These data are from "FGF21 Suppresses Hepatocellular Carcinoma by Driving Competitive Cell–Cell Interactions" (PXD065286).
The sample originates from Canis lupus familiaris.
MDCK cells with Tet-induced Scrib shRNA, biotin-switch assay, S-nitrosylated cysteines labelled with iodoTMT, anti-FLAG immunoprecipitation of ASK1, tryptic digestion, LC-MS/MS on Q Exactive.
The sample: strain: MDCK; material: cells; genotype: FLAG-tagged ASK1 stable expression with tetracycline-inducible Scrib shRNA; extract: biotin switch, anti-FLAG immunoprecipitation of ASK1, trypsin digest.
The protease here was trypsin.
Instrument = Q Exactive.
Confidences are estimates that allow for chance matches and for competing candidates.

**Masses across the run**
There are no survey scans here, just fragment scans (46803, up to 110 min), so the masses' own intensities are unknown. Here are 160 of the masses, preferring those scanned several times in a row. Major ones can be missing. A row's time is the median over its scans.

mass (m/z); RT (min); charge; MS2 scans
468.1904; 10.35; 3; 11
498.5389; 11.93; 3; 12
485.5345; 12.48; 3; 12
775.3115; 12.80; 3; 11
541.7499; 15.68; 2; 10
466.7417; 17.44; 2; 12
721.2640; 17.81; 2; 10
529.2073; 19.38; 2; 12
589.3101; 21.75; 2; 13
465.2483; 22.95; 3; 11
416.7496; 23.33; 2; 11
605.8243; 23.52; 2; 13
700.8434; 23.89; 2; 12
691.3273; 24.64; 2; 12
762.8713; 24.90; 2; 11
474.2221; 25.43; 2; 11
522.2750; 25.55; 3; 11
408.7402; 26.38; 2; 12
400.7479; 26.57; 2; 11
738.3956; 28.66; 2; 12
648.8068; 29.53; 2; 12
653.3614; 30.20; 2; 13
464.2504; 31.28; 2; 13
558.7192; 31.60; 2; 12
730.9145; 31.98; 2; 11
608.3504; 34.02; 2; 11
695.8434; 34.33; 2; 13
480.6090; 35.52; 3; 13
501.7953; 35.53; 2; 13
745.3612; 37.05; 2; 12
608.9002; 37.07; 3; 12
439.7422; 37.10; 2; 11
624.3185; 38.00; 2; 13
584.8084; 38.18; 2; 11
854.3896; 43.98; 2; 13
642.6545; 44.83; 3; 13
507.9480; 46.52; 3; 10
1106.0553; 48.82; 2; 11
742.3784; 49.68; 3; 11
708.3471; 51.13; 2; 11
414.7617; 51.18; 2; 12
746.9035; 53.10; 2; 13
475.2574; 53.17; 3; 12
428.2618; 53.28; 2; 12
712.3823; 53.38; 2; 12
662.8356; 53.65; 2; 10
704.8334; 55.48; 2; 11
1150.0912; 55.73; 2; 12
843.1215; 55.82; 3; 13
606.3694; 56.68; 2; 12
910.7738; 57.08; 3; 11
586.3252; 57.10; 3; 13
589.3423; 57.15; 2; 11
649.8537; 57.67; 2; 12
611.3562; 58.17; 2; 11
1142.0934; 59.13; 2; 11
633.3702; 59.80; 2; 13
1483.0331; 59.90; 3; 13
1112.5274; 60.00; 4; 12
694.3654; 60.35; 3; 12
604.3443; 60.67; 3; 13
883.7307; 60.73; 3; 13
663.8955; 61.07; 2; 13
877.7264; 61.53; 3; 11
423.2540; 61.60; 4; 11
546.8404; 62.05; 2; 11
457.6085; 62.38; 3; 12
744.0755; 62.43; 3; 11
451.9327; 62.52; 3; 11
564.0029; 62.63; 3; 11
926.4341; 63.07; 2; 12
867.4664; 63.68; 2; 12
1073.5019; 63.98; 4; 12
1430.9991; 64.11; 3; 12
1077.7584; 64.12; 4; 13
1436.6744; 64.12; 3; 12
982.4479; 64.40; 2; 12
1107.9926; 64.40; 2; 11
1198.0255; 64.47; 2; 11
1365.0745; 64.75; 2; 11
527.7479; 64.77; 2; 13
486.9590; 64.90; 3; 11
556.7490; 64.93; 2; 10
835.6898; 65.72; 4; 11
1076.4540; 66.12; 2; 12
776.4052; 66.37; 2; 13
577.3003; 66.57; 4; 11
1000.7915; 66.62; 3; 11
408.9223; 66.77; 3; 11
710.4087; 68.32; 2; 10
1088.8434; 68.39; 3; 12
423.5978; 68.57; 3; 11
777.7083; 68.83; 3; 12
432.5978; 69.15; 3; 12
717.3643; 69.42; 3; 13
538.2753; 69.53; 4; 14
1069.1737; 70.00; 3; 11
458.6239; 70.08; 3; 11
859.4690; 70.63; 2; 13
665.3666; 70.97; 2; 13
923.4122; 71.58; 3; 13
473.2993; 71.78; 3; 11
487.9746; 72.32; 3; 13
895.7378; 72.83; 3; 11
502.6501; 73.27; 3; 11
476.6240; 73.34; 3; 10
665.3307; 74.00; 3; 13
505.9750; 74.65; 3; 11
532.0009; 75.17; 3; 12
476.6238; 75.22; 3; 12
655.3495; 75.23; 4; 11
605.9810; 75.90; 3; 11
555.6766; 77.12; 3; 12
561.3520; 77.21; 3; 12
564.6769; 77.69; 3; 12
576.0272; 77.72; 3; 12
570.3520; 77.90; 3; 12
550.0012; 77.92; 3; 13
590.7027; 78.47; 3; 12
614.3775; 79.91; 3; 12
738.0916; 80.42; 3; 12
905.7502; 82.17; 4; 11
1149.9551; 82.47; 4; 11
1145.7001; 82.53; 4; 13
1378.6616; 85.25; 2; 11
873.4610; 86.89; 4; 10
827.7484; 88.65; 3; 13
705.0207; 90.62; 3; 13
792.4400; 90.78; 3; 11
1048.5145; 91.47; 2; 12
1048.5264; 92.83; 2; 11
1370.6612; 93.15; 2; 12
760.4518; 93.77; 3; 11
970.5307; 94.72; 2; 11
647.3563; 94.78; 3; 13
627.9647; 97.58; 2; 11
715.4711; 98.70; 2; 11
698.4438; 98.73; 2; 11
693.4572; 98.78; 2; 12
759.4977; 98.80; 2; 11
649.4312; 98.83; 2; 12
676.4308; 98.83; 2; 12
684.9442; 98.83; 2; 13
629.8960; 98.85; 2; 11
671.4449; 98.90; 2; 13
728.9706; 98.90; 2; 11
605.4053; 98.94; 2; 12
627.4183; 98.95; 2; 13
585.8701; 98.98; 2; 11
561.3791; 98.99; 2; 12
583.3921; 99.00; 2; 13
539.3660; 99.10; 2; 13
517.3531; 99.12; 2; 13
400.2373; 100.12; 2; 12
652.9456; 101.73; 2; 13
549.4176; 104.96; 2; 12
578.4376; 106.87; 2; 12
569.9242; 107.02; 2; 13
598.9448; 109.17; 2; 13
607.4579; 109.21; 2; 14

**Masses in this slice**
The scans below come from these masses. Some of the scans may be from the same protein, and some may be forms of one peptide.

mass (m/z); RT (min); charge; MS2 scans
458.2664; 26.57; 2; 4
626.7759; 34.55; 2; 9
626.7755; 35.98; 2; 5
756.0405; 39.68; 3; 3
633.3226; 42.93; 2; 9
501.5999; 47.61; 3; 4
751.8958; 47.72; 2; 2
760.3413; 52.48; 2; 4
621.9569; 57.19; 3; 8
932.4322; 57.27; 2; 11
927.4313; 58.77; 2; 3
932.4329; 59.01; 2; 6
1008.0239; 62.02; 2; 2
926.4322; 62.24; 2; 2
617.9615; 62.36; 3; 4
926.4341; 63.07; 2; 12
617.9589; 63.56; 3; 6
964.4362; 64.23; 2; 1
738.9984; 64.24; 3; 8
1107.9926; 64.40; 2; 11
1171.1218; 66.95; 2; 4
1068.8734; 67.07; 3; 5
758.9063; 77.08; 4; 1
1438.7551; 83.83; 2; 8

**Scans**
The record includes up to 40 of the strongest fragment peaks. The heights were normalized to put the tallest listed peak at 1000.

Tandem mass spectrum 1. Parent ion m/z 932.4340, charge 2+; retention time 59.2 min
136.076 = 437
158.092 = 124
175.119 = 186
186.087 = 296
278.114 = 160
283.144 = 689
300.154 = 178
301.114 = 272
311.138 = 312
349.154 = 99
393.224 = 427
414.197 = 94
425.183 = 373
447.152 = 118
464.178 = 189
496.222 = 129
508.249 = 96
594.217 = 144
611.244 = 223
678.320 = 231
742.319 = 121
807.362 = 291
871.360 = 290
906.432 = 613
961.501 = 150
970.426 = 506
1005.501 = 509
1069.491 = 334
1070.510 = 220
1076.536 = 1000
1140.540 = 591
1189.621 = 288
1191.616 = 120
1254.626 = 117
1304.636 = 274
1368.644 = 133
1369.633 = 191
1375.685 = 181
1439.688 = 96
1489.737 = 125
Hits:
1) FYNADIAVVEM(ox)SDAFR: very high
Identified fragments:
m/z 175.119: y1
m/z 393.224: y3
m/z 508.249: y4
m/z 742.319: y6
m/z 871.360: y7
m/z 970.426: y8
m/z 1069.491: y9
m/z 1140.540: y10
m/z 1368.644: y12
m/z 1439.688: y13
m/z 311.138: b2
m/z 425.183: b3
m/z 496.222: b4
m/z 611.244: b5
m/z 158.092: y1-NH3
m/z 678.320: y6-CH4SO
m/z 807.362: y7-CH4SO
m/z 906.432: y8-CH4SO
m/z 1005.501: y9-CH4SO
m/z 1076.536: y10-CH4SO
m/z 1189.621: y11-CH4SO
m/z 1375.685: y13-CH4SO
m/z 594.217: b5-NH3
m/z 283.144: a2
m/z 186.087: internal NA
m/z 278.114: internal YN
m/z 300.154: internal ADI
m/z 301.114: internal NAD
m/z 414.197: internal NADI
m/z 464.178: internal YNAD
m/z 136.076: imm(Y)

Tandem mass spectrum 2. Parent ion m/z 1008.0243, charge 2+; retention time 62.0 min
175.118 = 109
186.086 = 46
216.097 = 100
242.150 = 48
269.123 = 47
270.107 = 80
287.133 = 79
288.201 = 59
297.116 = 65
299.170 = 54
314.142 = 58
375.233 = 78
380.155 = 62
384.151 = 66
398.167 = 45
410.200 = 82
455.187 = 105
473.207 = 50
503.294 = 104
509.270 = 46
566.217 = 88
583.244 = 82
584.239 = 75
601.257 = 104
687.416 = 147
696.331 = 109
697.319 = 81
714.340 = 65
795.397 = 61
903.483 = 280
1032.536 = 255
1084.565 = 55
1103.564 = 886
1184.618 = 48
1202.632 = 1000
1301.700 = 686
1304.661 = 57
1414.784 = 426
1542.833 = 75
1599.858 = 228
Hits:
1) EASQGQLVVAESEALQSLR: very high
Identified fragments:
m/z 175.118: y1
m/z 288.201: y2
m/z 375.233: y3
m/z 503.294: y4
m/z 687.416: y6
m/z 903.483: y8
m/z 1032.536: y9
m/z 1103.564: y10
m/z 1202.632: y11
m/z 1301.700: y12
m/z 1414.784: y13
m/z 1542.833: y14
m/z 1599.858: y15
m/z 601.257: b6
m/z 714.340: b7
m/z 1184.618: y11-H2O
m/z 270.107: b3-H2O
m/z 398.167: b4-H2O
m/z 455.187: b5-H2O
m/z 583.244: b6-H2O
m/z 696.331: b7-H2O
m/z 697.319: b7-NH3
m/z 795.397: b8-H2O
m/z 186.086: internal QG
m/z 216.097: internal SQ
m/z 242.150: internal QL
m/z 269.123: internal ASQ-H2O
m/z 287.133: internal ASQ
m/z 299.170: internal GQL
m/z 314.142: internal QGQ

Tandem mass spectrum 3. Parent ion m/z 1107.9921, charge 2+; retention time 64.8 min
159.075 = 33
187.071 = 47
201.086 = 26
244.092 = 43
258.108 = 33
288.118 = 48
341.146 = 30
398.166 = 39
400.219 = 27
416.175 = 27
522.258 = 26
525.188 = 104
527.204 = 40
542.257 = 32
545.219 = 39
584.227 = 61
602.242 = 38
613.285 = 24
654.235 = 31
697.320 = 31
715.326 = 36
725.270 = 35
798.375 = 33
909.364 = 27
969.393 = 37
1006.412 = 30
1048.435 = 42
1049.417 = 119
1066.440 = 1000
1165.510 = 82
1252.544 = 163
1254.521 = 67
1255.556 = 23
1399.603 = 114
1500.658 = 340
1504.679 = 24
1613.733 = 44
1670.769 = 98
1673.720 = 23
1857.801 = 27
Hits:
1) SAEAGEGITFSVPPFAEGGSC[+45.9877]R: high
Identified fragments:
m/z 525.188: y5
m/z 654.235: y6
m/z 725.270: y7
m/z 969.393: y9
m/z 1066.440: y10
m/z 1165.510: y11
m/z 1252.544: y12
m/z 1399.603: y13
m/z 1500.658: y14
m/z 1613.733: y15
m/z 1670.769: y16
m/z 159.075: b2
m/z 288.118: b3
m/z 416.175: b5
m/z 545.219: b6
m/z 602.242: b7
m/z 715.326: b8
m/z 1048.435: y10-H2O
m/z 1049.417: y10-NH3
m/z 341.146: b4-H2O
m/z 398.166: b5-H2O
m/z 527.204: b6-H2O
m/z 584.227: b7-H2O
m/z 697.320: b8-H2O
m/z 798.375: b9-H2O
m/z 187.071: internal GE
m/z 201.086: internal AE
m/z 244.092: internal GEG
m/z 258.108: internal EAG
m/z 542.257: internal PPFAE

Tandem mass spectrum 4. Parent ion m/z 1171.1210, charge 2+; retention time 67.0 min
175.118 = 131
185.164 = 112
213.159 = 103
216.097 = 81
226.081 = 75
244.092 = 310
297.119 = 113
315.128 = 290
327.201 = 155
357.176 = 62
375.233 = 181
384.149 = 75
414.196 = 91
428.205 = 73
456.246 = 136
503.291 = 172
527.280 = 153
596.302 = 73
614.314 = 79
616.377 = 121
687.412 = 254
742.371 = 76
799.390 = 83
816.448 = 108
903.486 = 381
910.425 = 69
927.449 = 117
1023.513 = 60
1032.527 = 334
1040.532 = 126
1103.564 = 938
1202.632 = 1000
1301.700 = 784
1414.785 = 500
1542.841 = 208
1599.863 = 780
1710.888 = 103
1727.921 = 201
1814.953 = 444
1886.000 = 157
Against scan 2, this peptide measures about 326.19 Da heavier. Shared peaks include scan 2's y8, y9, y10, y11, y12, y13, y14 and y15. Shifted by that mass: scan 2's b6 to 927.449 (b9 here), b7 to 1040.532 (b10 here).
Hits:
1) VINEASQGQLVVAESEALQSLR: very high
Identified fragments:
m/z 175.118: y1
m/z 375.233: y3
m/z 503.291: y4
m/z 616.377: y5
m/z 687.412: y6
m/z 816.448: y7
m/z 903.486: y8
m/z 1032.527: y9
m/z 1103.564: y10
m/z 1202.632: y11
m/z 1301.700: y12
m/z 1414.785: y13
m/z 1542.841: y14
m/z 1599.863: y15
m/z 1727.921: y16
m/z 1814.953: y17
m/z 1886.000: y18
m/z 213.159: b2
m/z 327.201: b3
m/z 456.246: b4
m/z 527.280: b5
m/z 614.314: b6
m/z 742.371: b7
m/z 799.390: b8
m/z 927.449: b9
m/z 1040.532: b10
m/z 1710.888: y16-NH3
m/z 596.302: b6-H2O
m/z 910.425: b9-NH3
m/z 1023.513: b10-NH3
m/z 185.164: a2
m/z 216.097: internal SQ
m/z 226.081: internal NE-H2O
m/z 244.092: internal NE
m/z 297.119: internal NEA-H2O
m/z 315.128: internal NEA
m/z 357.176: internal INE

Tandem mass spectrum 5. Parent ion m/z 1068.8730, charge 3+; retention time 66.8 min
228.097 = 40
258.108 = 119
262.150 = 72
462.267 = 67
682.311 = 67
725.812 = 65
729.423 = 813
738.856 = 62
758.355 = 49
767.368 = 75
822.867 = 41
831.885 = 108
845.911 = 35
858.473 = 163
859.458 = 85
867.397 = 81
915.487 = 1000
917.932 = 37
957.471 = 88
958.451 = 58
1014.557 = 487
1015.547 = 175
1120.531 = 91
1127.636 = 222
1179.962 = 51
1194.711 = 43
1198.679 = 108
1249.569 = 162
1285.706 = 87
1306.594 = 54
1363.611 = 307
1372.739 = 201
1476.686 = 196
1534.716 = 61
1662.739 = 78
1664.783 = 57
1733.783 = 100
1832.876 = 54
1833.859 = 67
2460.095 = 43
Hits:
1) IVTVEDHYYEGGIGEAVSSALVGEPGITVSR: very high
Identified fragments:
m/z 262.150: y2
m/z 462.267: y4
m/z 729.423: y7
m/z 858.473: y8
m/z 915.487: y9
m/z 1014.557: y10
m/z 1127.636: y11
m/z 1198.679: y12
m/z 1285.706: y13
m/z 1372.739: y14
m/z 957.471: b8
m/z 1120.531: b9
m/z 1249.569: b10
m/z 1306.594: b11
m/z 1363.611: b12
m/z 682.311: b12++
m/z 1476.686: b13
m/z 738.856: b13++
m/z 767.368: b14++
m/z 831.885: b15++
m/z 1733.783: b16
m/z 867.397: b16++
m/z 1832.876: b17
m/z 758.355: b14-H2O++
m/z 258.108: internal GEA

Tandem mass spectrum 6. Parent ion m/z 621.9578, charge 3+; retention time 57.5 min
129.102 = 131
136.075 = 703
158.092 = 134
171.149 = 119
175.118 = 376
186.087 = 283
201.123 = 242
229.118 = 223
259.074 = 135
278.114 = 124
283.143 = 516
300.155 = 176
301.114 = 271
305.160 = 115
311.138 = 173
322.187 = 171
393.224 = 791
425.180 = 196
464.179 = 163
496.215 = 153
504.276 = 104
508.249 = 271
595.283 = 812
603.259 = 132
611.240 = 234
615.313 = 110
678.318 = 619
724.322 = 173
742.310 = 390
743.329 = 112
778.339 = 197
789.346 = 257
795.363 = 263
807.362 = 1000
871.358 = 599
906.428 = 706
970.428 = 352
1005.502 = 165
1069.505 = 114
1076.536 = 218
The same neutral mass as scan 1, at another charge, but 2 min earlier. Shared peaks include scan 1's b5, y1, y3, y4, y6, y7, y8 and y9.
Hits:
1) FYNADIAVVEM(ox)SDAFR: very high
Identified fragments:
m/z 175.118: y1
m/z 322.187: y2
m/z 393.224: y3
m/z 508.249: y4
m/z 595.283: y5
m/z 742.310: y6
m/z 871.358: y7
m/z 970.428: y8
m/z 1069.505: y9
m/z 311.138: b2
m/z 425.180: b3
m/z 496.215: b4
m/z 611.240: b5
m/z 724.322: b6
m/z 795.363: b7
m/z 158.092: y1-NH3
m/z 305.160: y2-NH3
m/z 678.318: y6-CH4SO
m/z 807.362: y7-CH4SO
m/z 906.428: y8-CH4SO
m/z 1005.502: y9-CH4SO
m/z 1076.536: y10-CH4SO
m/z 778.339: b7-NH3
m/z 283.143: a2
m/z 186.087: internal NA
m/z 201.123: internal DI-CO
m/z 229.118: internal DI
m/z 278.114: internal YN
m/z 300.155: internal ADI
m/z 301.114: internal NAD
m/z 464.179: internal YNAD
m/z 136.075: imm(Y)

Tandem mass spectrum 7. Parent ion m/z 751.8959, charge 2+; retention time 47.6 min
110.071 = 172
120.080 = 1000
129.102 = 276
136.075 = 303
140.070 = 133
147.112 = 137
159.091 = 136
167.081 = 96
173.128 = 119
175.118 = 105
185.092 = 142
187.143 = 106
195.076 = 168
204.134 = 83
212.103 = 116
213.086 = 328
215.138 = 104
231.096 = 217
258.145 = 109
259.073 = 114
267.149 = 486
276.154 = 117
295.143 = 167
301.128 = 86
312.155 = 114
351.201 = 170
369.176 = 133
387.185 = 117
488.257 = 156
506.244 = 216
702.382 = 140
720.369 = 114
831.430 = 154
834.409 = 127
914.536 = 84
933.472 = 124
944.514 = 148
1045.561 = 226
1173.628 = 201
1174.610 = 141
Hits:
1) ETVGATLETLHFGK: very high
Identified fragments:
m/z 147.112: y1
m/z 204.134: y2
m/z 351.201: y3
m/z 488.257: y4
m/z 702.382: y6
m/z 831.430: y7
m/z 944.514: y8
m/z 1045.561: y9
m/z 1173.628: y11
m/z 231.096: b2
m/z 387.185: b4
m/z 129.102: y1-H2O
m/z 213.086: b2-H2O
m/z 312.155: b3-H2O
m/z 369.176: b4-H2O
m/z 187.143: internal TL-CO
m/z 215.138: internal TL
m/z 258.145: internal TVG
m/z 110.071: imm(H)
m/z 120.080: imm(F)

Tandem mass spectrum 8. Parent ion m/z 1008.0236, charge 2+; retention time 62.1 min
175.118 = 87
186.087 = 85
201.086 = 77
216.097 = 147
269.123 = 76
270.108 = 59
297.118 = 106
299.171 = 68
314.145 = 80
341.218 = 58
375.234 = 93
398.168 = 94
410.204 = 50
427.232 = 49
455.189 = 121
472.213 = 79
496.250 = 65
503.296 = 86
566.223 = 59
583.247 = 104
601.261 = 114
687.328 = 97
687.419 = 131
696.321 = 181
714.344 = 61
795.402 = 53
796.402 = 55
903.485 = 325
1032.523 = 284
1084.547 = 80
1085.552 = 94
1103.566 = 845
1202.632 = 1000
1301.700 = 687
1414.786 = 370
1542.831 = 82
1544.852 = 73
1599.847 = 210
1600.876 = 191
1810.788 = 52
The same precursor as scan 2 and at about the same time. Shared peaks include that scan's y6, y8, y9, y10, y11, y12, y13 and y14.
Hits:
1) EASQGQLVVAESEALQSLR: very high
Identified fragments:
m/z 175.118: y1
m/z 375.234: y3
m/z 503.296: y4
m/z 687.419: y6
m/z 903.485: y8
m/z 1032.523: y9
m/z 1103.566: y10
m/z 1202.632: y11
m/z 1301.700: y12
m/z 1414.786: y13
m/z 1542.831: y14
m/z 201.086: b2
m/z 601.261: b6
m/z 714.344: b7
m/z 1085.552: y10-H2O
m/z 270.108: b3-H2O
m/z 398.168: b4-H2O
m/z 455.189: b5-H2O
m/z 583.247: b6-H2O
m/z 696.321: b7-H2O
m/z 795.402: b8-H2O
m/z 186.087: internal QG
m/z 216.097: internal SQ
m/z 299.171: internal GQL
m/z 314.145: internal QGQ
m/z 341.218: internal QLV

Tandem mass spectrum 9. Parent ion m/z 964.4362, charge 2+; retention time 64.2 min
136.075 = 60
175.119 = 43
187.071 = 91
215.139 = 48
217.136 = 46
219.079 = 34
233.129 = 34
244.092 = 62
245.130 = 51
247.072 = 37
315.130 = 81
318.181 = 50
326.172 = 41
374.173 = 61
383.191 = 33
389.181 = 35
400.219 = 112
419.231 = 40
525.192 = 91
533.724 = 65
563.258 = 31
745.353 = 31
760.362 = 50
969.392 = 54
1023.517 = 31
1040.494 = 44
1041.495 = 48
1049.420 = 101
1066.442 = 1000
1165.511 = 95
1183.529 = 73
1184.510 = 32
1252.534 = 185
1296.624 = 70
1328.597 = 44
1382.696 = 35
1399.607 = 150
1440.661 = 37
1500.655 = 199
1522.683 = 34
Relative to scan 3, this peptide measures about 287.11 Da lighter. Shared peaks include that scan's y5, y9, y10, y11, y12, y13 and y14. Shifted by that mass: scan 3's b7 to 315.130 (b4 here).
Hits:
1) AGEGITFSVPPFAEGGSC[+45.9877]R: high
Identified fragments:
m/z 175.119: y1
m/z 525.192: y5
m/z 969.392: y9
m/z 1066.442: y10
m/z 533.724: y10++
m/z 1165.511: y11
m/z 1252.534: y12
m/z 1399.607: y13
m/z 1500.655: y14
m/z 315.130: b4
m/z 1049.420: y10-NH3
m/z 745.353: b8-H2O
m/z 187.071: internal GE
m/z 215.139: internal IT
m/z 244.092: internal GEG
m/z 245.130: internal PF
m/z 419.231: internal GITF

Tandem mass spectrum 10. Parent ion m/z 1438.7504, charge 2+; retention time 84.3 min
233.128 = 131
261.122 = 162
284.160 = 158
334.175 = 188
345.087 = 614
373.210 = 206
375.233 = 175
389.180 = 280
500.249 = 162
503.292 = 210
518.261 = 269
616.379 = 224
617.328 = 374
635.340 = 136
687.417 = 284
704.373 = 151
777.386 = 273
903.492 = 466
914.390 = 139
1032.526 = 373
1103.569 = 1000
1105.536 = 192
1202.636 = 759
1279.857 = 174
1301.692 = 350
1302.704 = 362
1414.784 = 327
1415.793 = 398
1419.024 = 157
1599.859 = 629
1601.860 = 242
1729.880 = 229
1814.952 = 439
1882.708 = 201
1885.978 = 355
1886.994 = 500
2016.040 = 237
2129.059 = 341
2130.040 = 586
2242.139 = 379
Compared with scan 4, this peptide measures about 535.26 Da heavier. Shared peaks include scan 4's y9, y10, y11, y12, y13, y15, y17 and y18.
Hits:
1) TTVAYVINEASQGQLVVAESEALQSLR: very high
Identified fragments:
m/z 375.233: y3
m/z 503.292: y4
m/z 616.379: y5
m/z 687.417: y6
m/z 903.492: y8
m/z 1032.526: y9
m/z 1103.569: y10
m/z 1202.636: y11
m/z 1301.692: y12
m/z 1414.784: y13
m/z 1599.859: y15
m/z 1814.952: y17
m/z 1885.978: y18
m/z 2129.059: y20
m/z 2242.139: y21
m/z 373.210: b4
m/z 635.340: b6
m/z 284.160: b3-H2O
m/z 518.261: b5-H2O
m/z 617.328: b6-H2O
m/z 334.175: internal VAY
m/z 1302.704: y12 13C
m/z 1415.793: y13 13C
m/z 1886.994: y18 13C

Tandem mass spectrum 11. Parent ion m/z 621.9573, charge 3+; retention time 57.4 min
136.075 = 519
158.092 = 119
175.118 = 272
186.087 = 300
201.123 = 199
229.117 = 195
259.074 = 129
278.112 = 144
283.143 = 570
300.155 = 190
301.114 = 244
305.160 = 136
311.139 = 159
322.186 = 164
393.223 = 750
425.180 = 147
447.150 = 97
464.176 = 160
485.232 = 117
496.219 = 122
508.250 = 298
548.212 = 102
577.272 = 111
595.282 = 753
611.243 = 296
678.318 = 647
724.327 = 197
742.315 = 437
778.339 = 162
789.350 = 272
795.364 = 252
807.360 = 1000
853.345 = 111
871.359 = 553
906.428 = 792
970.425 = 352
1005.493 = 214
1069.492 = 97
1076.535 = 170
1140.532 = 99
Same precursor as scan 6 and at about the same time. Recurring here: that scan's y2, y3, y4, y5, y6, y7, y8 and y9.
Hits:
1) FYNADIAVVEM(ox)SDAFR: very high
Identified fragments:
m/z 175.118: y1
m/z 322.186: y2
m/z 393.223: y3
m/z 508.250: y4
m/z 595.282: y5
m/z 742.315: y6
m/z 871.359: y7
m/z 970.425: y8
m/z 1069.492: y9
m/z 1140.532: y10
m/z 311.139: b2
m/z 425.180: b3
m/z 496.219: b4
m/z 611.243: b5
m/z 724.327: b6
m/z 795.364: b7
m/z 158.092: y1-NH3
m/z 305.160: y2-NH3
m/z 577.272: y5-H2O
m/z 678.318: y6-CH4SO
m/z 807.360: y7-CH4SO
m/z 853.345: y7-H2O
m/z 906.428: y8-CH4SO
m/z 1005.493: y9-CH4SO
m/z 1076.535: y10-CH4SO
m/z 778.339: b7-NH3
m/z 283.143: a2
m/z 186.087: internal NA
m/z 201.123: internal DI-CO
m/z 229.117: internal DI
m/z 278.112: internal YN
m/z 300.155: internal ADI
m/z 301.114: internal NAD
m/z 464.176: internal YNAD
m/z 136.075: imm(Y)

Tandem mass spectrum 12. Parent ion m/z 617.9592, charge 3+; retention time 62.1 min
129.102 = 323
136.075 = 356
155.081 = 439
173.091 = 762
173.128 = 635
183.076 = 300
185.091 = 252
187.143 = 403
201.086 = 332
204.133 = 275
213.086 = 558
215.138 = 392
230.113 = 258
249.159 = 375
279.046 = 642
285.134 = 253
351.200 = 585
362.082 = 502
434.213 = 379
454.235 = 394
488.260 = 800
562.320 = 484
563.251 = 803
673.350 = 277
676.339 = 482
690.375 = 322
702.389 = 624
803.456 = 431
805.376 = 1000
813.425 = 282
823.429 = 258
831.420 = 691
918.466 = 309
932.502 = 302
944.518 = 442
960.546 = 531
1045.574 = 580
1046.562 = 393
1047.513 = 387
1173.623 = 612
Relative to scan 7, the neutral mass is about 349.08 Da heavier. The peaks in common include that scan's y2, y3, y4, y6, y8, y9 and y11.
Hits:
1) EAC[+45.9877]ETVGATLETLHFGK: high
Identified fragments:
m/z 204.133: y2
m/z 351.200: y3
m/z 488.260: y4
m/z 702.389: y6
m/z 944.518: y8
m/z 1045.574: y9
m/z 1173.623: y11
m/z 201.086: b2
m/z 129.102: y1-H2O
m/z 813.425: y7-H2O
m/z 183.076: b2-H2O
m/z 173.091: a2
m/z 230.113: internal GAT

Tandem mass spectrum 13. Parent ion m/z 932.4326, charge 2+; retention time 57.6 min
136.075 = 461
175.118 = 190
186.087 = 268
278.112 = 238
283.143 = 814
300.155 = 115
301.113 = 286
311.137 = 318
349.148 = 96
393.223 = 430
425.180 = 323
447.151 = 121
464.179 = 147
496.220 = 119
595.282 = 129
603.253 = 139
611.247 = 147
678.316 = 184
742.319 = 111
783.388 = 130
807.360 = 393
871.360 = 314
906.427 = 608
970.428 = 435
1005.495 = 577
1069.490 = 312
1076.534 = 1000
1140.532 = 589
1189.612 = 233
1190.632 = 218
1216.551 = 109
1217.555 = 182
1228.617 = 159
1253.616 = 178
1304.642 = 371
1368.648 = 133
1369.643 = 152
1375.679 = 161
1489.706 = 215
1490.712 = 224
The same neutral mass as scan 11, in a different charge state and at about the same time. The peaks in common include that scan's y1, y3, y5, y6, y7, y8, y9 and y10.
Hits:
1) FYNADIAVVEM(ox)SDAFR: very high
Identified fragments:
m/z 175.118: y1
m/z 393.223: y3
m/z 595.282: y5
m/z 742.319: y6
m/z 871.360: y7
m/z 970.428: y8
m/z 1069.490: y9
m/z 1140.532: y10
m/z 1253.616: y11
m/z 1368.648: y12
m/z 311.137: b2
m/z 425.180: b3
m/z 496.220: b4
m/z 611.247: b5
m/z 678.316: y6-CH4SO
m/z 807.360: y7-CH4SO
m/z 906.427: y8-CH4SO
m/z 1005.495: y9-CH4SO
m/z 1076.534: y10-CH4SO
m/z 1189.612: y11-CH4SO
m/z 1304.642: y12-CH4SO
m/z 1375.679: y13-CH4SO
m/z 283.143: a2
m/z 186.087: internal NA
m/z 278.112: internal YN
m/z 300.155: internal ADI
m/z 301.113: internal NAD
m/z 349.148: internal YNA
m/z 464.179: internal YNAD
m/z 136.075: imm(Y)
m/z 1369.643: y12 13C

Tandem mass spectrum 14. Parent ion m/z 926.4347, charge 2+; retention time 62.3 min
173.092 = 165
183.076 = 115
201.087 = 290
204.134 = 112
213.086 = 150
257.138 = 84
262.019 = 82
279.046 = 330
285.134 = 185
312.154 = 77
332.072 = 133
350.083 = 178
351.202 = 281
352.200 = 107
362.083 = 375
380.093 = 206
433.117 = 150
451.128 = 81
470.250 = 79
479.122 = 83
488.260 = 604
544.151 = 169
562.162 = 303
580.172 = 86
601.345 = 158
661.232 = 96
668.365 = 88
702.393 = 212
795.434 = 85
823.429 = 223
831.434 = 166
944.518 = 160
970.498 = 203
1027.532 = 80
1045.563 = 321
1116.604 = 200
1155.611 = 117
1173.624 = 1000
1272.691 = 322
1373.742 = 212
Same neutral mass as scan 12, at another charge and at about the same time. Recurring here: scan 12's b2, y2, y3, y4, y6, y8, y9 and y11.
Hits:
1) EAC[+45.9877]ETVGATLETLHFGK: high
Identified fragments:
m/z 204.134: y2
m/z 351.202: y3
m/z 488.260: y4
m/z 601.345: y5
m/z 702.393: y6
m/z 831.434: y7
m/z 944.518: y8
m/z 1045.563: y9
m/z 1116.604: y10
m/z 1173.624: y11
m/z 1272.691: y12
m/z 1373.742: y13
m/z 201.087: b2
m/z 350.083: b3
m/z 479.122: b4
m/z 580.172: b5
m/z 470.250: y4-H2O
m/z 1155.611: y11-H2O
m/z 183.076: b2-H2O
m/z 332.072: b3-H2O
m/z 562.162: b5-H2O
m/z 661.232: b6-H2O
m/z 173.092: a2
m/z 451.128: a4
m/z 257.138: internal HF-CO
m/z 279.046: internal C[+45.9877]E
m/z 285.134: internal HF
m/z 362.083: internal C[+45.9877]ET-H2O
m/z 380.093: internal C[+45.9877]ET

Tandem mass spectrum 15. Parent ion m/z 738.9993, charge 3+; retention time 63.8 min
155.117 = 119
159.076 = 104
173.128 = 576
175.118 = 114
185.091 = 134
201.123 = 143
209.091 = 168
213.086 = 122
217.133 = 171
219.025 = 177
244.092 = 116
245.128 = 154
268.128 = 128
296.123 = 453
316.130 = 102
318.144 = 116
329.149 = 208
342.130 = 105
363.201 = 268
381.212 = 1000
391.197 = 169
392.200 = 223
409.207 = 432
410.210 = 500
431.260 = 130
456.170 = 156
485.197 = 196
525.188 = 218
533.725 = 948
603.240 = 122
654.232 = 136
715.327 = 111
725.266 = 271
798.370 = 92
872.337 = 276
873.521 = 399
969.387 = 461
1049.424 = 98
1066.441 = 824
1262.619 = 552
Same neutral mass as scan 3, at another charge. Recurring here: scan 3's b2, b8, y5, y6, y7, y9 and y10.
Hits:
1) SAEAGEGITFSVPPFAEGGSC[+45.9877]R: high
Identified fragments:
m/z 175.118: y1
m/z 525.188: y5
m/z 654.232: y6
m/z 725.266: y7
m/z 872.337: y8
m/z 969.387: y9
m/z 485.197: y9++
m/z 1066.441: y10
m/z 533.725: y10++
m/z 159.076: b2
m/z 715.327: b8
m/z 1049.424: y10-NH3
m/z 798.370: b9-H2O
m/z 244.092: internal GEG
m/z 381.212: internal SVPP
Looks chimeric with: DPENFPFVVLGNK (2+), giving b2 213.086, b3 342.130, y4 431.260, b4 456.170, b5 603.240, y8 873.521

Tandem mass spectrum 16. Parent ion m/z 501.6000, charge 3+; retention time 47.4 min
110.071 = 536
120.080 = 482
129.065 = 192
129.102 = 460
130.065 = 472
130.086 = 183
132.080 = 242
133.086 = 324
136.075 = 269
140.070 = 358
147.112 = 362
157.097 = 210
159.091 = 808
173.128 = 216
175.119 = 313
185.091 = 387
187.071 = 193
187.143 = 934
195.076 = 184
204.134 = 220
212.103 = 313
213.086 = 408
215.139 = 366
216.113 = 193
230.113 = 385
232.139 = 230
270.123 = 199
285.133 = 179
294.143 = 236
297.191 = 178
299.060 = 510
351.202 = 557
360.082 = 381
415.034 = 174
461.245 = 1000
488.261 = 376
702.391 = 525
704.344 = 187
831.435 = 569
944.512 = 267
The same neutral mass as scan 7, at another charge and at about the same time. The peaks in common include scan 7's y1, y2, y3, y4, y6, y7 and y8.
Hits:
1) ETVGATLETLHFGK: very high
Identified fragments:
m/z 147.112: y1
m/z 204.134: y2
m/z 351.202: y3
m/z 488.261: y4
m/z 702.391: y6
m/z 831.435: y7
m/z 944.512: y8
m/z 129.102: y1-H2O
m/z 130.086: y1-NH3
m/z 213.086: b2-H2O
m/z 212.103: internal GAT-H2O
m/z 230.113: internal GAT
m/z 110.071: imm(H)
m/z 120.080: imm(F)

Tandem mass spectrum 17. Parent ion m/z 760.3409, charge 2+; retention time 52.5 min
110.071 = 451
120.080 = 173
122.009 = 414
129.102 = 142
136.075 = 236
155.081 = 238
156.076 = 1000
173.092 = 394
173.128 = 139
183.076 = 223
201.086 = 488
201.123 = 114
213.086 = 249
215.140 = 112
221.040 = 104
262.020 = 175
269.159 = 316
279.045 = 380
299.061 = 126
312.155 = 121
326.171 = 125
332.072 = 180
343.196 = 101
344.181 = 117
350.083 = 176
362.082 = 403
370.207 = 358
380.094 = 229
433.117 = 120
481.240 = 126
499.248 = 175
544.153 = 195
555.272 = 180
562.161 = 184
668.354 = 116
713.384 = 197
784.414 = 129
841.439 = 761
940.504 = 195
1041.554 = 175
Compared with scan 14, the neutral mass is about 332.19 Da lighter. Shared peaks include that scan's b2 and b3. Moved by the same mass: scan 14's y4 to 156.076 (y1 here), y5 to 269.159 (y2 here), y6 to 370.207 (y3 here), y7 to 499.248 (y4 here), y9 to 713.384 (y6 here).
Hits:
1) EAC[+45.9877]ETVGATLETLH: high
Identified fragments:
m/z 156.076: y1
m/z 269.159: y2
m/z 370.207: y3
m/z 499.248: y4
m/z 713.384: y6
m/z 784.414: y7
m/z 841.439: y8
m/z 940.504: y9
m/z 1041.554: y10
m/z 201.086: b2
m/z 350.083: b3
m/z 481.240: y4-H2O
m/z 183.076: b2-H2O
m/z 332.072: b3-H2O
m/z 562.161: b5-H2O
m/z 173.092: a2
m/z 173.128: internal TV-CO
m/z 201.123: internal TV
m/z 215.140: internal TL
m/z 221.040: internal AC[+45.9877]
m/z 279.045: internal C[+45.9877]E
m/z 326.171: internal TLE-H2O
m/z 343.196: internal GATL
m/z 344.181: internal TLE
m/z 362.082: internal C[+45.9877]ET-H2O
m/z 380.094: internal C[+45.9877]ET
m/z 110.071: imm(H)

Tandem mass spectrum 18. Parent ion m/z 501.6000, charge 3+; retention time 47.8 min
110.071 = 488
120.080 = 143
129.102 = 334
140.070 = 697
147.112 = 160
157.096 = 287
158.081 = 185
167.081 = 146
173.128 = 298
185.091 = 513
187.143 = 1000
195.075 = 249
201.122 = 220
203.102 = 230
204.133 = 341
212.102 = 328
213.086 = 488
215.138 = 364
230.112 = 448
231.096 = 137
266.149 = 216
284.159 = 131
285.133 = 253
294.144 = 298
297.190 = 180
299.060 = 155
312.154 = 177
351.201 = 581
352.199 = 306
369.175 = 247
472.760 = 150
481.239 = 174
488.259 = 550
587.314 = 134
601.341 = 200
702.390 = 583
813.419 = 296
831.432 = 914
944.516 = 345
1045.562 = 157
The same precursor as scan 16 and at about the same time. The peaks in common include that scan's y1, y2, y3, y4, y6, y7 and y8.
Hits:
1) ETVGATLETLHFGK: very high
Identified fragments:
m/z 147.112: y1
m/z 204.133: y2
m/z 351.201: y3
m/z 488.259: y4
m/z 601.341: y5
m/z 702.390: y6
m/z 831.432: y7
m/z 944.516: y8
m/z 472.760: y8++
m/z 1045.562: y9
m/z 587.314: y11++
m/z 231.096: b2
m/z 129.102: y1-H2O
m/z 813.419: y7-H2O
m/z 213.086: b2-H2O
m/z 312.154: b3-H2O
m/z 369.175: b4-H2O
m/z 203.102: a2
m/z 157.096: internal VG
m/z 173.128: internal TV-CO
m/z 187.143: internal TL-CO
m/z 201.122: internal TV
m/z 212.102: internal GAT-H2O
m/z 215.138: internal TL
m/z 230.112: internal GAT
m/z 285.133: internal HF
m/z 352.199: internal TLH
m/z 481.239: internal ETLH
m/z 110.071: imm(H)
m/z 120.080: imm(F)

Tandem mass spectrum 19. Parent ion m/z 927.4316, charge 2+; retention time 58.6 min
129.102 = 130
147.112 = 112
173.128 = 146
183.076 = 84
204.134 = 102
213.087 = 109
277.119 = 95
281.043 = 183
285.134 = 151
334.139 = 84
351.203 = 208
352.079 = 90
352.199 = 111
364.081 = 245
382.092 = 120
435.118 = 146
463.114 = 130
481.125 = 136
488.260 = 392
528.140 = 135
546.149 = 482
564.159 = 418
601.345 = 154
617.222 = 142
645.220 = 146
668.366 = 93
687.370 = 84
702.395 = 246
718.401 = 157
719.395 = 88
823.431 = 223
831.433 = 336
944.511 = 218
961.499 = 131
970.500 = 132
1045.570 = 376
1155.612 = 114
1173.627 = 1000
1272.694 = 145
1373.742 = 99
Hits:
1) EAC[+47.9847]ETVGATLETLHFGK: low
Identified fragments:
m/z 147.112: y1
m/z 204.134: y2
m/z 351.203: y3
m/z 488.260: y4
m/z 601.345: y5
m/z 702.395: y6
m/z 831.433: y7
m/z 944.511: y8
m/z 1045.570: y9
m/z 1173.627: y11
m/z 1272.694: y12
m/z 1373.742: y13
m/z 687.370: y13++
m/z 352.079: b3
m/z 481.125: b4
m/z 129.102: y1-H2O
m/z 1155.612: y11-H2O
m/z 183.076: b2-H2O
m/z 463.114: b4-H2O
m/z 564.159: b5-H2O
m/z 281.043: internal C[+47.9847]E
m/z 285.134: internal HF
m/z 352.199: internal TLH
m/z 364.081: internal C[+47.9847]ET-H2O
m/z 382.092: internal C[+47.9847]ET

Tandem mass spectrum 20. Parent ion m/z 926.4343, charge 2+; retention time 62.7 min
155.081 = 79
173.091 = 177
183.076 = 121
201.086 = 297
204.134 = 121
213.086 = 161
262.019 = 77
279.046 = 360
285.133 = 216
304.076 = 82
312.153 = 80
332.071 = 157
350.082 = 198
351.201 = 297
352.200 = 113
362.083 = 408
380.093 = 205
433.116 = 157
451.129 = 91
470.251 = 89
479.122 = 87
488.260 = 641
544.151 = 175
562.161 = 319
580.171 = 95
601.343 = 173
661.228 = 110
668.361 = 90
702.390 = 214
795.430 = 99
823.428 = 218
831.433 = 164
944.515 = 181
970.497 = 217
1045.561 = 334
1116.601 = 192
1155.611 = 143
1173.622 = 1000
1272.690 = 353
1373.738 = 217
Same precursor as scan 14 and at about the same time. Recurring here: scan 14's y6, y7, y8, y9, y10, y11, y12 and y13.
Hits:
1) EAC[+45.9877]ETVGATLETLHFGK: high
Identified fragments:
m/z 204.134: y2
m/z 351.201: y3
m/z 488.260: y4
m/z 601.343: y5
m/z 702.390: y6
m/z 831.433: y7
m/z 944.515: y8
m/z 1045.561: y9
m/z 1116.601: y10
m/z 1173.622: y11
m/z 1272.690: y12
m/z 1373.738: y13
m/z 201.086: b2
m/z 350.082: b3
m/z 479.122: b4
m/z 580.171: b5
m/z 470.251: y4-H2O
m/z 1155.611: y11-H2O
m/z 183.076: b2-H2O
m/z 332.071: b3-H2O
m/z 562.161: b5-H2O
m/z 661.228: b6-H2O
m/z 173.091: a2
m/z 451.129: a4
m/z 279.046: internal C[+45.9877]E
m/z 285.133: internal HF
m/z 352.200: internal TLH
m/z 362.083: internal C[+45.9877]ET-H2O
m/z 380.093: internal C[+45.9877]ET

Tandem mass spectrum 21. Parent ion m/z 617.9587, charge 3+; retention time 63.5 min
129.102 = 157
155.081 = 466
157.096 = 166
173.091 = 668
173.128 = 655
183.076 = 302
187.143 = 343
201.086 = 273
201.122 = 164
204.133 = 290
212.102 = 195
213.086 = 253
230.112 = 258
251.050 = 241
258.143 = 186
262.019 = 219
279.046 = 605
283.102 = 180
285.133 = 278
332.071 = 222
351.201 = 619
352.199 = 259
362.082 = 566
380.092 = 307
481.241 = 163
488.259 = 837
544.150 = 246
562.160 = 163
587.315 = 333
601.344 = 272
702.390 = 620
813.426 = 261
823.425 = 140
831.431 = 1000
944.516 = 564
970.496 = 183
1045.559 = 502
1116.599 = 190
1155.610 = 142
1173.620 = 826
Same neutral mass as scan 20, at another charge. The peaks in common include scan 20's y4, y5, y6, y7, y8, y9, y10 and y11.
Hits:
1) EAC[+45.9877]ETVGATLETLHFGK: high
Identified fragments:
m/z 204.133: y2
m/z 351.201: y3
m/z 488.259: y4
m/z 601.344: y5
m/z 702.390: y6
m/z 831.431: y7
m/z 944.516: y8
m/z 1045.559: y9
m/z 1116.599: y10
m/z 1173.620: y11
m/z 587.315: y11++
m/z 201.086: b2
m/z 129.102: y1-H2O
m/z 813.426: y7-H2O
m/z 1155.610: y11-H2O
m/z 183.076: b2-H2O
m/z 332.071: b3-H2O
m/z 562.160: b5-H2O
m/z 173.091: a2
m/z 157.096: internal VG
m/z 173.128: internal TV-CO
m/z 201.122: internal TV
m/z 212.102: internal GAT-H2O
m/z 230.112: internal GAT
m/z 251.050: internal C[+45.9877]E-CO
m/z 258.143: internal TVG
m/z 279.046: internal C[+45.9877]E
m/z 285.133: internal HF
m/z 352.199: internal TLH
m/z 362.082: internal C[+45.9877]ET-H2O
m/z 380.092: internal C[+45.9877]ET
m/z 481.241: internal ETLH

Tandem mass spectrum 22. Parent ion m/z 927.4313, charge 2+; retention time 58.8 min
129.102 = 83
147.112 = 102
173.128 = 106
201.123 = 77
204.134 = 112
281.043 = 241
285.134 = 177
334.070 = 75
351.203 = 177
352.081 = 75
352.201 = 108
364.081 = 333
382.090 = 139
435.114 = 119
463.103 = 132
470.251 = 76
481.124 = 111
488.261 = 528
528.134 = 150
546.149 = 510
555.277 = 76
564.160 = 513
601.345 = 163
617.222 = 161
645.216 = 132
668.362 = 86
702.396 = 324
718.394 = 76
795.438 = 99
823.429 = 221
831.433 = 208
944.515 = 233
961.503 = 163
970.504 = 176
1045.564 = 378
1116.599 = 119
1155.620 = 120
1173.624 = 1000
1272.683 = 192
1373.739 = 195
Hits:
1) EAC[+47.9847]ETVGATLETLHFGK: low
Identified fragments:
m/z 147.112: y1
m/z 204.134: y2
m/z 351.203: y3
m/z 488.261: y4
m/z 601.345: y5
m/z 702.396: y6
m/z 831.433: y7
m/z 944.515: y8
m/z 1045.564: y9
m/z 1116.599: y10
m/z 1173.624: y11
m/z 1272.683: y12
m/z 1373.739: y13
m/z 352.081: b3
m/z 481.124: b4
m/z 129.102: y1-H2O
m/z 470.251: y4-H2O
m/z 1155.620: y11-H2O
m/z 334.070: b3-H2O
m/z 564.160: b5-H2O
m/z 173.128: internal TV-CO
m/z 201.123: internal TV
m/z 281.043: internal C[+47.9847]E
m/z 285.134: internal HF
m/z 364.081: internal C[+47.9847]ET-H2O
m/z 382.090: internal C[+47.9847]ET

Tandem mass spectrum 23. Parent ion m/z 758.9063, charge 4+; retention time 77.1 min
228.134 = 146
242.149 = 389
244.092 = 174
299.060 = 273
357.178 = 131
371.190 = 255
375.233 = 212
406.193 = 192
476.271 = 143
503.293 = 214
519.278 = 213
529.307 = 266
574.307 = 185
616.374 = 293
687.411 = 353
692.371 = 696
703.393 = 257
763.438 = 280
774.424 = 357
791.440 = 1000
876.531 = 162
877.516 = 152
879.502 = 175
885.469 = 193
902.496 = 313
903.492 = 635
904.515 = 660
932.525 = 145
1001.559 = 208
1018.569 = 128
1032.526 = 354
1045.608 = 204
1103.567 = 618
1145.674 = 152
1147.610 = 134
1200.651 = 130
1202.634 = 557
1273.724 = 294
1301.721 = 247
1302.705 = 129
Relative to scan 10, the neutral mass is about 156.11 Da heavier. Shared peaks include scan 10's y3, y4, y5, y6, y8, y9, y10 and y11. Moved by the same mass: that scan's b4 to 529.307 (b5 here), b6 to 791.440 (b7 here).
Hits:
1) RTTVAYVINEASQGQLVVAESEALQSLR: very high
Identified fragments:
m/z 375.233: y3
m/z 503.293: y4
m/z 616.374: y5
m/z 687.411: y6
m/z 903.492: y8
m/z 1032.526: y9
m/z 1103.567: y10
m/z 1202.634: y11
m/z 1301.721: y12
m/z 529.307: b5
m/z 692.371: b6
m/z 791.440: b7
m/z 904.515: b8
m/z 1018.569: b9
m/z 1147.610: b10
m/z 574.307: b10++
m/z 885.469: y8-H2O
m/z 774.424: b7-NH3
m/z 1200.651: b11-H2O
m/z 876.531: a8
m/z 228.134: internal IN
m/z 242.149: internal QL
m/z 244.092: internal NE
m/z 357.178: internal INE

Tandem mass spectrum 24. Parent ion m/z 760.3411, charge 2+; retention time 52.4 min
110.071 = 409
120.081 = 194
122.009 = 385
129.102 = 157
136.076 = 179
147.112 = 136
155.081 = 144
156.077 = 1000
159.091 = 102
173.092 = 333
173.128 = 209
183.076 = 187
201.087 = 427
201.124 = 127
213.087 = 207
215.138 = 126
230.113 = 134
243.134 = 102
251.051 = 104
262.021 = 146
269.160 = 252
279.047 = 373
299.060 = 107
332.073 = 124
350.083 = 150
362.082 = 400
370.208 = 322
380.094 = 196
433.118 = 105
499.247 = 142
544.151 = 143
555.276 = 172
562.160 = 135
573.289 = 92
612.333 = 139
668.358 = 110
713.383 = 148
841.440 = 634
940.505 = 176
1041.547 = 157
Same precursor as scan 17 and at about the same time. Recurring here: that scan's y1, y2, y3, y4, y6, y8, y9 and y10.
Hits:
1) EAC[+45.9877]ETVGATLETLH: high
Identified fragments:
m/z 156.077: y1
m/z 269.160: y2
m/z 370.208: y3
m/z 499.247: y4
m/z 612.333: y5
m/z 713.383: y6
m/z 841.440: y8
m/z 940.505: y9
m/z 1041.547: y10
m/z 201.087: b2
m/z 350.083: b3
m/z 183.076: b2-H2O
m/z 332.073: b3-H2O
m/z 562.160: b5-H2O
m/z 173.092: a2
m/z 173.128: internal TV-CO
m/z 201.124: internal TV
m/z 215.138: internal TL
m/z 230.113: internal GAT
m/z 243.134: internal LE
m/z 251.051: internal C[+45.9877]E-CO
m/z 279.047: internal C[+45.9877]E
m/z 362.082: internal C[+45.9877]ET-H2O
m/z 380.094: internal C[+45.9877]ET
m/z 110.071: imm(H)

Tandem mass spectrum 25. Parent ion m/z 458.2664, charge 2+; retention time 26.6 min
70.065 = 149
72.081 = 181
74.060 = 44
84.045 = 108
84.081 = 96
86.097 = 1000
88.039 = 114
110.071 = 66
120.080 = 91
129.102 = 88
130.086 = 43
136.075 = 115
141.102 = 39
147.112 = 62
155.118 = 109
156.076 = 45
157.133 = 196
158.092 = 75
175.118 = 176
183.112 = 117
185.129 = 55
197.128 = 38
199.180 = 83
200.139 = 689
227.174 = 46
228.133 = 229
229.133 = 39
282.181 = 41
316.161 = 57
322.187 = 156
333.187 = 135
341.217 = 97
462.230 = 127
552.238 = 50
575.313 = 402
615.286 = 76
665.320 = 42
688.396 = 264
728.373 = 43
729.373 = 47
Hits:
1) NLILESAR: very high
Identified fragments:
m/z 175.118: y1
m/z 333.187: y3
m/z 462.230: y4
m/z 575.313: y5
m/z 688.396: y6
m/z 228.133: b2
m/z 341.217: b3
m/z 158.092: y1-NH3
m/z 316.161: y3-NH3
m/z 200.139: a2
m/z 199.180: internal LI-CO
m/z 227.174: internal LI
m/z 84.045: imm(E-H2O)
m/z 86.097: imm(L/I)

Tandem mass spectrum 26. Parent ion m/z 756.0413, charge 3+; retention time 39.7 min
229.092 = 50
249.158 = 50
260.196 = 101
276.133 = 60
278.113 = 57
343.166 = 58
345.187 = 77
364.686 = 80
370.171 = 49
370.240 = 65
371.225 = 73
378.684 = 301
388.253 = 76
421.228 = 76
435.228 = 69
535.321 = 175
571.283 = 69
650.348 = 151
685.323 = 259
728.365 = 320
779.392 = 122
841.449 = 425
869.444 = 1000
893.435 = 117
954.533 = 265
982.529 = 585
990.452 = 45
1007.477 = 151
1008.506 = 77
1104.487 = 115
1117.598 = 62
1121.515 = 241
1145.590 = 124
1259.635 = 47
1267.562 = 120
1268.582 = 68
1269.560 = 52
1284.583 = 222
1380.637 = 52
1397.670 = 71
Hits:
1) TSRPENAIIYNNNEDFQIK: very high
Identified fragments:
m/z 260.196: y2
m/z 388.253: y3
m/z 535.321: y4
m/z 650.348: y5
m/z 779.392: y6
m/z 893.435: y7
m/z 1007.477: y8
m/z 1121.515: y9
m/z 1284.583: y10
m/z 1397.670: y11
m/z 345.187: b3
m/z 571.283: b5
m/z 685.323: b6
m/z 343.166: b6++
m/z 378.684: b7++
m/z 869.444: b8
m/z 435.228: b8++
m/z 982.529: b9
m/z 1145.590: b10
m/z 1259.635: b11
m/z 371.225: y3-NH3
m/z 990.452: y8-NH3
m/z 1104.487: y9-NH3
m/z 1267.562: y10-NH3
m/z 1380.637: y11-NH3
m/z 370.171: b7-NH3++
m/z 841.449: a8
m/z 954.533: a9
m/z 1117.598: a10
m/z 229.092: internal NN
m/z 276.133: internal FQ
m/z 278.113: internal YN

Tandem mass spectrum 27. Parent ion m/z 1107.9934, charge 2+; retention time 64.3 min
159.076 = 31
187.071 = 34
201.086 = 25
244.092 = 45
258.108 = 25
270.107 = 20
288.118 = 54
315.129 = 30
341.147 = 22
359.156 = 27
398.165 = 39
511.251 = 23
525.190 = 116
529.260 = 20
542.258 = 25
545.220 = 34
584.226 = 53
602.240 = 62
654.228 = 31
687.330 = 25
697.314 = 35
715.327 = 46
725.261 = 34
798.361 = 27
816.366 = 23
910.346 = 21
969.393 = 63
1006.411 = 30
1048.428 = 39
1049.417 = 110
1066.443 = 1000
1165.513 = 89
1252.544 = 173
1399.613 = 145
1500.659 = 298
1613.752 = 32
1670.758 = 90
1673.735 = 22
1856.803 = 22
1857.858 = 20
The same precursor as scan 3 and at about the same time. Recurring here: that scan's y9, y10, y11, y12, y13, y14, y15 and y16.
Hits:
1) SAEAGEGITFSVPPFAEGGSC[+45.9877]R: high
Identified fragments:
m/z 525.190: y5
m/z 654.228: y6
m/z 969.393: y9
m/z 1066.443: y10
m/z 1165.513: y11
m/z 1252.544: y12
m/z 1399.613: y13
m/z 1500.659: y14
m/z 1613.752: y15
m/z 1670.758: y16
m/z 159.076: b2
m/z 288.118: b3
m/z 359.156: b4
m/z 545.220: b6
m/z 602.240: b7
m/z 715.327: b8
m/z 816.366: b9
m/z 1048.428: y10-H2O
m/z 1049.417: y10-NH3
m/z 270.107: b3-H2O
m/z 341.147: b4-H2O
m/z 398.165: b5-H2O
m/z 584.226: b7-H2O
m/z 697.314: b8-H2O
m/z 798.361: b9-H2O
m/z 687.330: a8
m/z 187.071: internal GE
m/z 201.086: internal AE
m/z 244.092: internal GEG
m/z 258.108: internal EAG
m/z 315.129: internal AGEG
m/z 542.258: internal PPFAE

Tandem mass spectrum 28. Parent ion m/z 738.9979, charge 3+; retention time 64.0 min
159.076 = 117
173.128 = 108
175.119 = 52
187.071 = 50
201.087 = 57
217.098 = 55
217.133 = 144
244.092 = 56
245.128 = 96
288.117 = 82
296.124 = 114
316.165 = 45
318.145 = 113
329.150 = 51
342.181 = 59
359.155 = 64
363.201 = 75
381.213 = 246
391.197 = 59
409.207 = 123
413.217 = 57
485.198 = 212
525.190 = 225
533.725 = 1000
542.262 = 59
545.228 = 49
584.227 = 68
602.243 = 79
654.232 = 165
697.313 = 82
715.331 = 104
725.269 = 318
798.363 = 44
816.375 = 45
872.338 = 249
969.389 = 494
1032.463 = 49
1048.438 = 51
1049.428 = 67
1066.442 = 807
Same neutral mass as scan 27, in a different charge state and at about the same time. Recurring here: scan 27's b4, b7, b8, b9, y5, y6, y9 and y10.
Hits:
1) SAEAGEGITFSVPPFAEGGSC[+45.9877]R: high
Identified fragments:
m/z 175.119: y1
m/z 525.190: y5
m/z 654.232: y6
m/z 725.269: y7
m/z 872.338: y8
m/z 969.389: y9
m/z 485.198: y9++
m/z 1066.442: y10
m/z 533.725: y10++
m/z 159.076: b2
m/z 288.117: b3
m/z 359.155: b4
m/z 602.243: b7
m/z 715.331: b8
m/z 816.375: b9
m/z 1048.438: y10-H2O
m/z 584.227: b7-H2O
m/z 697.313: b8-H2O
m/z 798.363: b9-H2O
m/z 1032.463: b11-H2O
m/z 187.071: internal GE
m/z 201.087: internal AE
m/z 217.133: internal PF-CO
m/z 244.092: internal GEG
m/z 245.128: internal PF
m/z 316.165: internal PFA
m/z 342.181: internal PPF
m/z 381.213: internal SVPP
m/z 413.217: internal PPFA
m/z 542.262: internal PPFAE

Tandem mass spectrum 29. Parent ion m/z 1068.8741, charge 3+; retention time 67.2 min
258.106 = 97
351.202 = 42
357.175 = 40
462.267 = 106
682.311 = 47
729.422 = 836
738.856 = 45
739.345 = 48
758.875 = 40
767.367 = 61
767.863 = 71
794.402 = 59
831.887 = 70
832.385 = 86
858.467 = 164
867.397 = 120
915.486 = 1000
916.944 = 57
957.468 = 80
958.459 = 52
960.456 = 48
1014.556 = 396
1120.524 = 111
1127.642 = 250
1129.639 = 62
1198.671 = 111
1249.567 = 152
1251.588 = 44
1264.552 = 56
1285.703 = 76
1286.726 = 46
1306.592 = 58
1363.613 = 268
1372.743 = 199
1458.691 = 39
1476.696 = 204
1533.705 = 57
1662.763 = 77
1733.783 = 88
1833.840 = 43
The same precursor as scan 5 and at about the same time. The peaks in common include that scan's y7, y8, y9, y10, y11, y12, y13 and y14.
Hits:
1) IVTVEDHYYEGGIGEAVSSALVGEPGITVSR: very high
Identified fragments:
m/z 462.267: y4
m/z 729.422: y7
m/z 858.467: y8
m/z 915.486: y9
m/z 1014.556: y10
m/z 1127.642: y11
m/z 1198.671: y12
m/z 1285.703: y13
m/z 1372.743: y14
m/z 794.402: b7
m/z 957.468: b8
m/z 1120.524: b9
m/z 1249.567: b10
m/z 1306.592: b11
m/z 1363.613: b12
m/z 682.311: b12++
m/z 1476.696: b13
m/z 738.856: b13++
m/z 1533.705: b14
m/z 767.367: b14++
m/z 1662.763: b15
m/z 831.887: b15++
m/z 1733.783: b16
m/z 867.397: b16++
m/z 916.944: b17++
m/z 960.456: b18++
m/z 1458.691: b13-H2O
m/z 258.106: internal GEA
m/z 357.175: internal EGGI
m/z 767.863: b14++ 13C
m/z 832.385: b15++ 13C

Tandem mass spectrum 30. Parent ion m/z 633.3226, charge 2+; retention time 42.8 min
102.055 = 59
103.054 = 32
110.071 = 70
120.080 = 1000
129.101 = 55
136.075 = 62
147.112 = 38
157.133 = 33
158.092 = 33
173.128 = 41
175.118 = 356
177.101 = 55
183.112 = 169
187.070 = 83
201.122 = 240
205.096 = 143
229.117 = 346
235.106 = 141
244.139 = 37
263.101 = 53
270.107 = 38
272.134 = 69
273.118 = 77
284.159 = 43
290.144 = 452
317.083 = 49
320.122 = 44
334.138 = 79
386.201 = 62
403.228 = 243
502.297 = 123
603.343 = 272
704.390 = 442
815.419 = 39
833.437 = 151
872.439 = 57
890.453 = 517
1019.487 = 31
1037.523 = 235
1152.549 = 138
Hits:
1) LDFGETTVLDR: very high
Identified fragments:
m/z 175.118: y1
m/z 290.144: y2
m/z 403.228: y3
m/z 502.297: y4
m/z 603.343: y5
m/z 704.390: y6
m/z 833.437: y7
m/z 890.453: y8
m/z 1037.523: y9
m/z 1152.549: y10
m/z 229.117: b2
m/z 158.092: y1-NH3
m/z 272.134: y2-H2O
m/z 273.118: y2-NH3
m/z 386.201: y3-NH3
m/z 815.419: y7-H2O
m/z 872.439: y8-H2O
m/z 201.122: a2
m/z 177.101: internal FG-CO
m/z 187.070: internal GE
m/z 205.096: internal FG
m/z 235.106: internal DF-CO
m/z 263.101: internal DF
m/z 320.122: internal DFG
m/z 334.138: internal FGE
m/z 102.055: imm(E)
m/z 120.080: imm(F)

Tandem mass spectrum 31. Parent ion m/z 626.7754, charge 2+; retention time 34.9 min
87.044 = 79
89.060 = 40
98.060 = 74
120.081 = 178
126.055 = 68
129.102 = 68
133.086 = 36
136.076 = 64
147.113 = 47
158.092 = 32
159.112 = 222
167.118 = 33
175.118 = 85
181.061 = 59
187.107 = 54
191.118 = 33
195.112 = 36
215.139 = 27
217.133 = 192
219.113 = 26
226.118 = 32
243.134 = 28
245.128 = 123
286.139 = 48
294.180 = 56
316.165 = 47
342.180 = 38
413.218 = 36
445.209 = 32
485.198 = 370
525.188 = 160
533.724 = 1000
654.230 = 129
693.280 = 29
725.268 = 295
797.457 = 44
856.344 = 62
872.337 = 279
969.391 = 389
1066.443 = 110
Relative to scan 9, the neutral mass is about 675.32 Da lighter. The peaks in common include scan 9's y1, y5, y9, y10 and y10++.
Hits:
1) SVPPFAEGGSC[+45.9877]R: high
Identified fragments:
m/z 175.118: y1
m/z 525.188: y5
m/z 654.230: y6
m/z 725.268: y7
m/z 872.337: y8
m/z 969.391: y9
m/z 485.198: y9++
m/z 1066.443: y10
m/z 533.724: y10++
m/z 187.107: b2
m/z 158.092: y1-NH3
m/z 159.112: a2
m/z 167.118: internal PP-CO
m/z 191.118: internal FA-CO
m/z 195.112: internal PP
m/z 217.133: internal PF-CO
m/z 219.113: internal FA
m/z 245.128: internal PF
m/z 294.180: internal VPP
m/z 316.165: internal PFA
m/z 342.180: internal PPF
m/z 413.218: internal PPFA
m/z 445.209: internal PFAE
m/z 120.081: imm(F)

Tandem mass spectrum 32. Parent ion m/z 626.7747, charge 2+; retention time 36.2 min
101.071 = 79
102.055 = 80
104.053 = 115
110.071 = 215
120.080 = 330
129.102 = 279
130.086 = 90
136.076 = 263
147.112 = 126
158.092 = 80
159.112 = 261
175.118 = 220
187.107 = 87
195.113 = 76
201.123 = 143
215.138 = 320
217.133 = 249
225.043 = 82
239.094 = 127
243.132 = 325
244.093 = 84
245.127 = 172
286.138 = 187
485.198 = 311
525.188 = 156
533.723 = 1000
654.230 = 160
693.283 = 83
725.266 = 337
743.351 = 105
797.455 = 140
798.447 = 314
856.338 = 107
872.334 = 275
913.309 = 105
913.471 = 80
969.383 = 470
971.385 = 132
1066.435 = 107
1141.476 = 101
Same precursor as scan 31. Recurring here: scan 31's y5, y6, y7, y8, y9, y9++, y10 and y10++.
Hits:
1) SVPPFAEGGSC[+45.9877]R: high
Identified fragments:
m/z 175.118: y1
m/z 525.188: y5
m/z 654.230: y6
m/z 725.266: y7
m/z 872.334: y8
m/z 969.383: y9
m/z 485.198: y9++
m/z 1066.435: y10
m/z 533.723: y10++
m/z 187.107: b2
m/z 158.092: y1-NH3
m/z 159.112: a2
m/z 195.113: internal PP
m/z 217.133: internal PF-CO
m/z 244.093: internal EGG
m/z 245.127: internal PF
m/z 102.055: imm(E)
m/z 120.080: imm(F)

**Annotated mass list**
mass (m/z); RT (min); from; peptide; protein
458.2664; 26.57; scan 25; NLILESAR; TKT
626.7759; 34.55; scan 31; SVPPFAEGGSC[+45.9877]R; MAP3K5
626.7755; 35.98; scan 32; SVPPFAEGGSC[+45.9877]R; MAP3K5
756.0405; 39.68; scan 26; TSRPENAIIYNNNEDFQIK; TKT
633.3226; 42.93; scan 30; LDFGETTVLDR; MAP3K5
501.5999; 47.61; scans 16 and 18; ETVGATLETLHFGK; MAP3K5
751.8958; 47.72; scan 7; ETVGATLETLHFGK; MAP3K5
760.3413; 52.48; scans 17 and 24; EAC[+45.9877]ETVGATLETLH; MAP3K5
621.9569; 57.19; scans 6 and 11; FYNADIAVVEM(ox)SDAFR; MAP3K5
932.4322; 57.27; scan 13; FYNADIAVVEM(ox)SDAFR; MAP3K5
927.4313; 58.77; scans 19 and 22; EAC[+47.9847]ETVGATLETLHFGK (only a guess); MAP3K5, if the peptide is right
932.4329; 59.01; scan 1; FYNADIAVVEM(ox)SDAFR; MAP3K5
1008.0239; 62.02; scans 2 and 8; EASQGQLVVAESEALQSLR; MAP3K5
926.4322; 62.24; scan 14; EAC[+45.9877]ETVGATLETLHFGK; MAP3K5
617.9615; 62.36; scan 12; EAC[+45.9877]ETVGATLETLHFGK; MAP3K5
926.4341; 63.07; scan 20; EAC[+45.9877]ETVGATLETLHFGK; MAP3K5
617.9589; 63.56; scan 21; EAC[+45.9877]ETVGATLETLHFGK; MAP3K5
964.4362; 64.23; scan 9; AGEGITFSVPPFAEGGSC[+45.9877]R; MAP3K5
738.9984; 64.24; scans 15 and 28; SAEAGEGITFSVPPFAEGGSC[+45.9877]R; MAP3K5
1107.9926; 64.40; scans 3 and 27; SAEAGEGITFSVPPFAEGGSC[+45.9877]R; MAP3K5
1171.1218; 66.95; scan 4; VINEASQGQLVVAESEALQSLR; MAP3K5
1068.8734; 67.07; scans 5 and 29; IVTVEDHYYEGGIGEAVSSALVGEPGITVSR; TKT
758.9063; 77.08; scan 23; RTTVAYVINEASQGQLVVAESEALQSLR; MAP3K5
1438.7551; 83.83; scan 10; TTVAYVINEASQGQLVVAESEALQSLR; MAP3K5

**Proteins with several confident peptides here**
- Scans 1, 2, 3, 4, 6, 7, 8, 9, 10, 11, 12, 13, 14, 15, 16, 17, 18, 20, 21, 23, 24, 27, 28, 30, 31 and 32: 12 peptides of mitogen-activated protein kinase kinase kinase (MAP3K5, A0A8C0RVK6). These scans cover residues 2-23 and 82-153 of its 1366 residues. Scans 19 and 22 may belong here too.
- Scans 5, 25, 26 and 29: 3 peptides of Transketolase (TKT, A0A8I3Q4Y1). These scans cover residues 524-542, 595-602 and 608-638 of its 675 residues.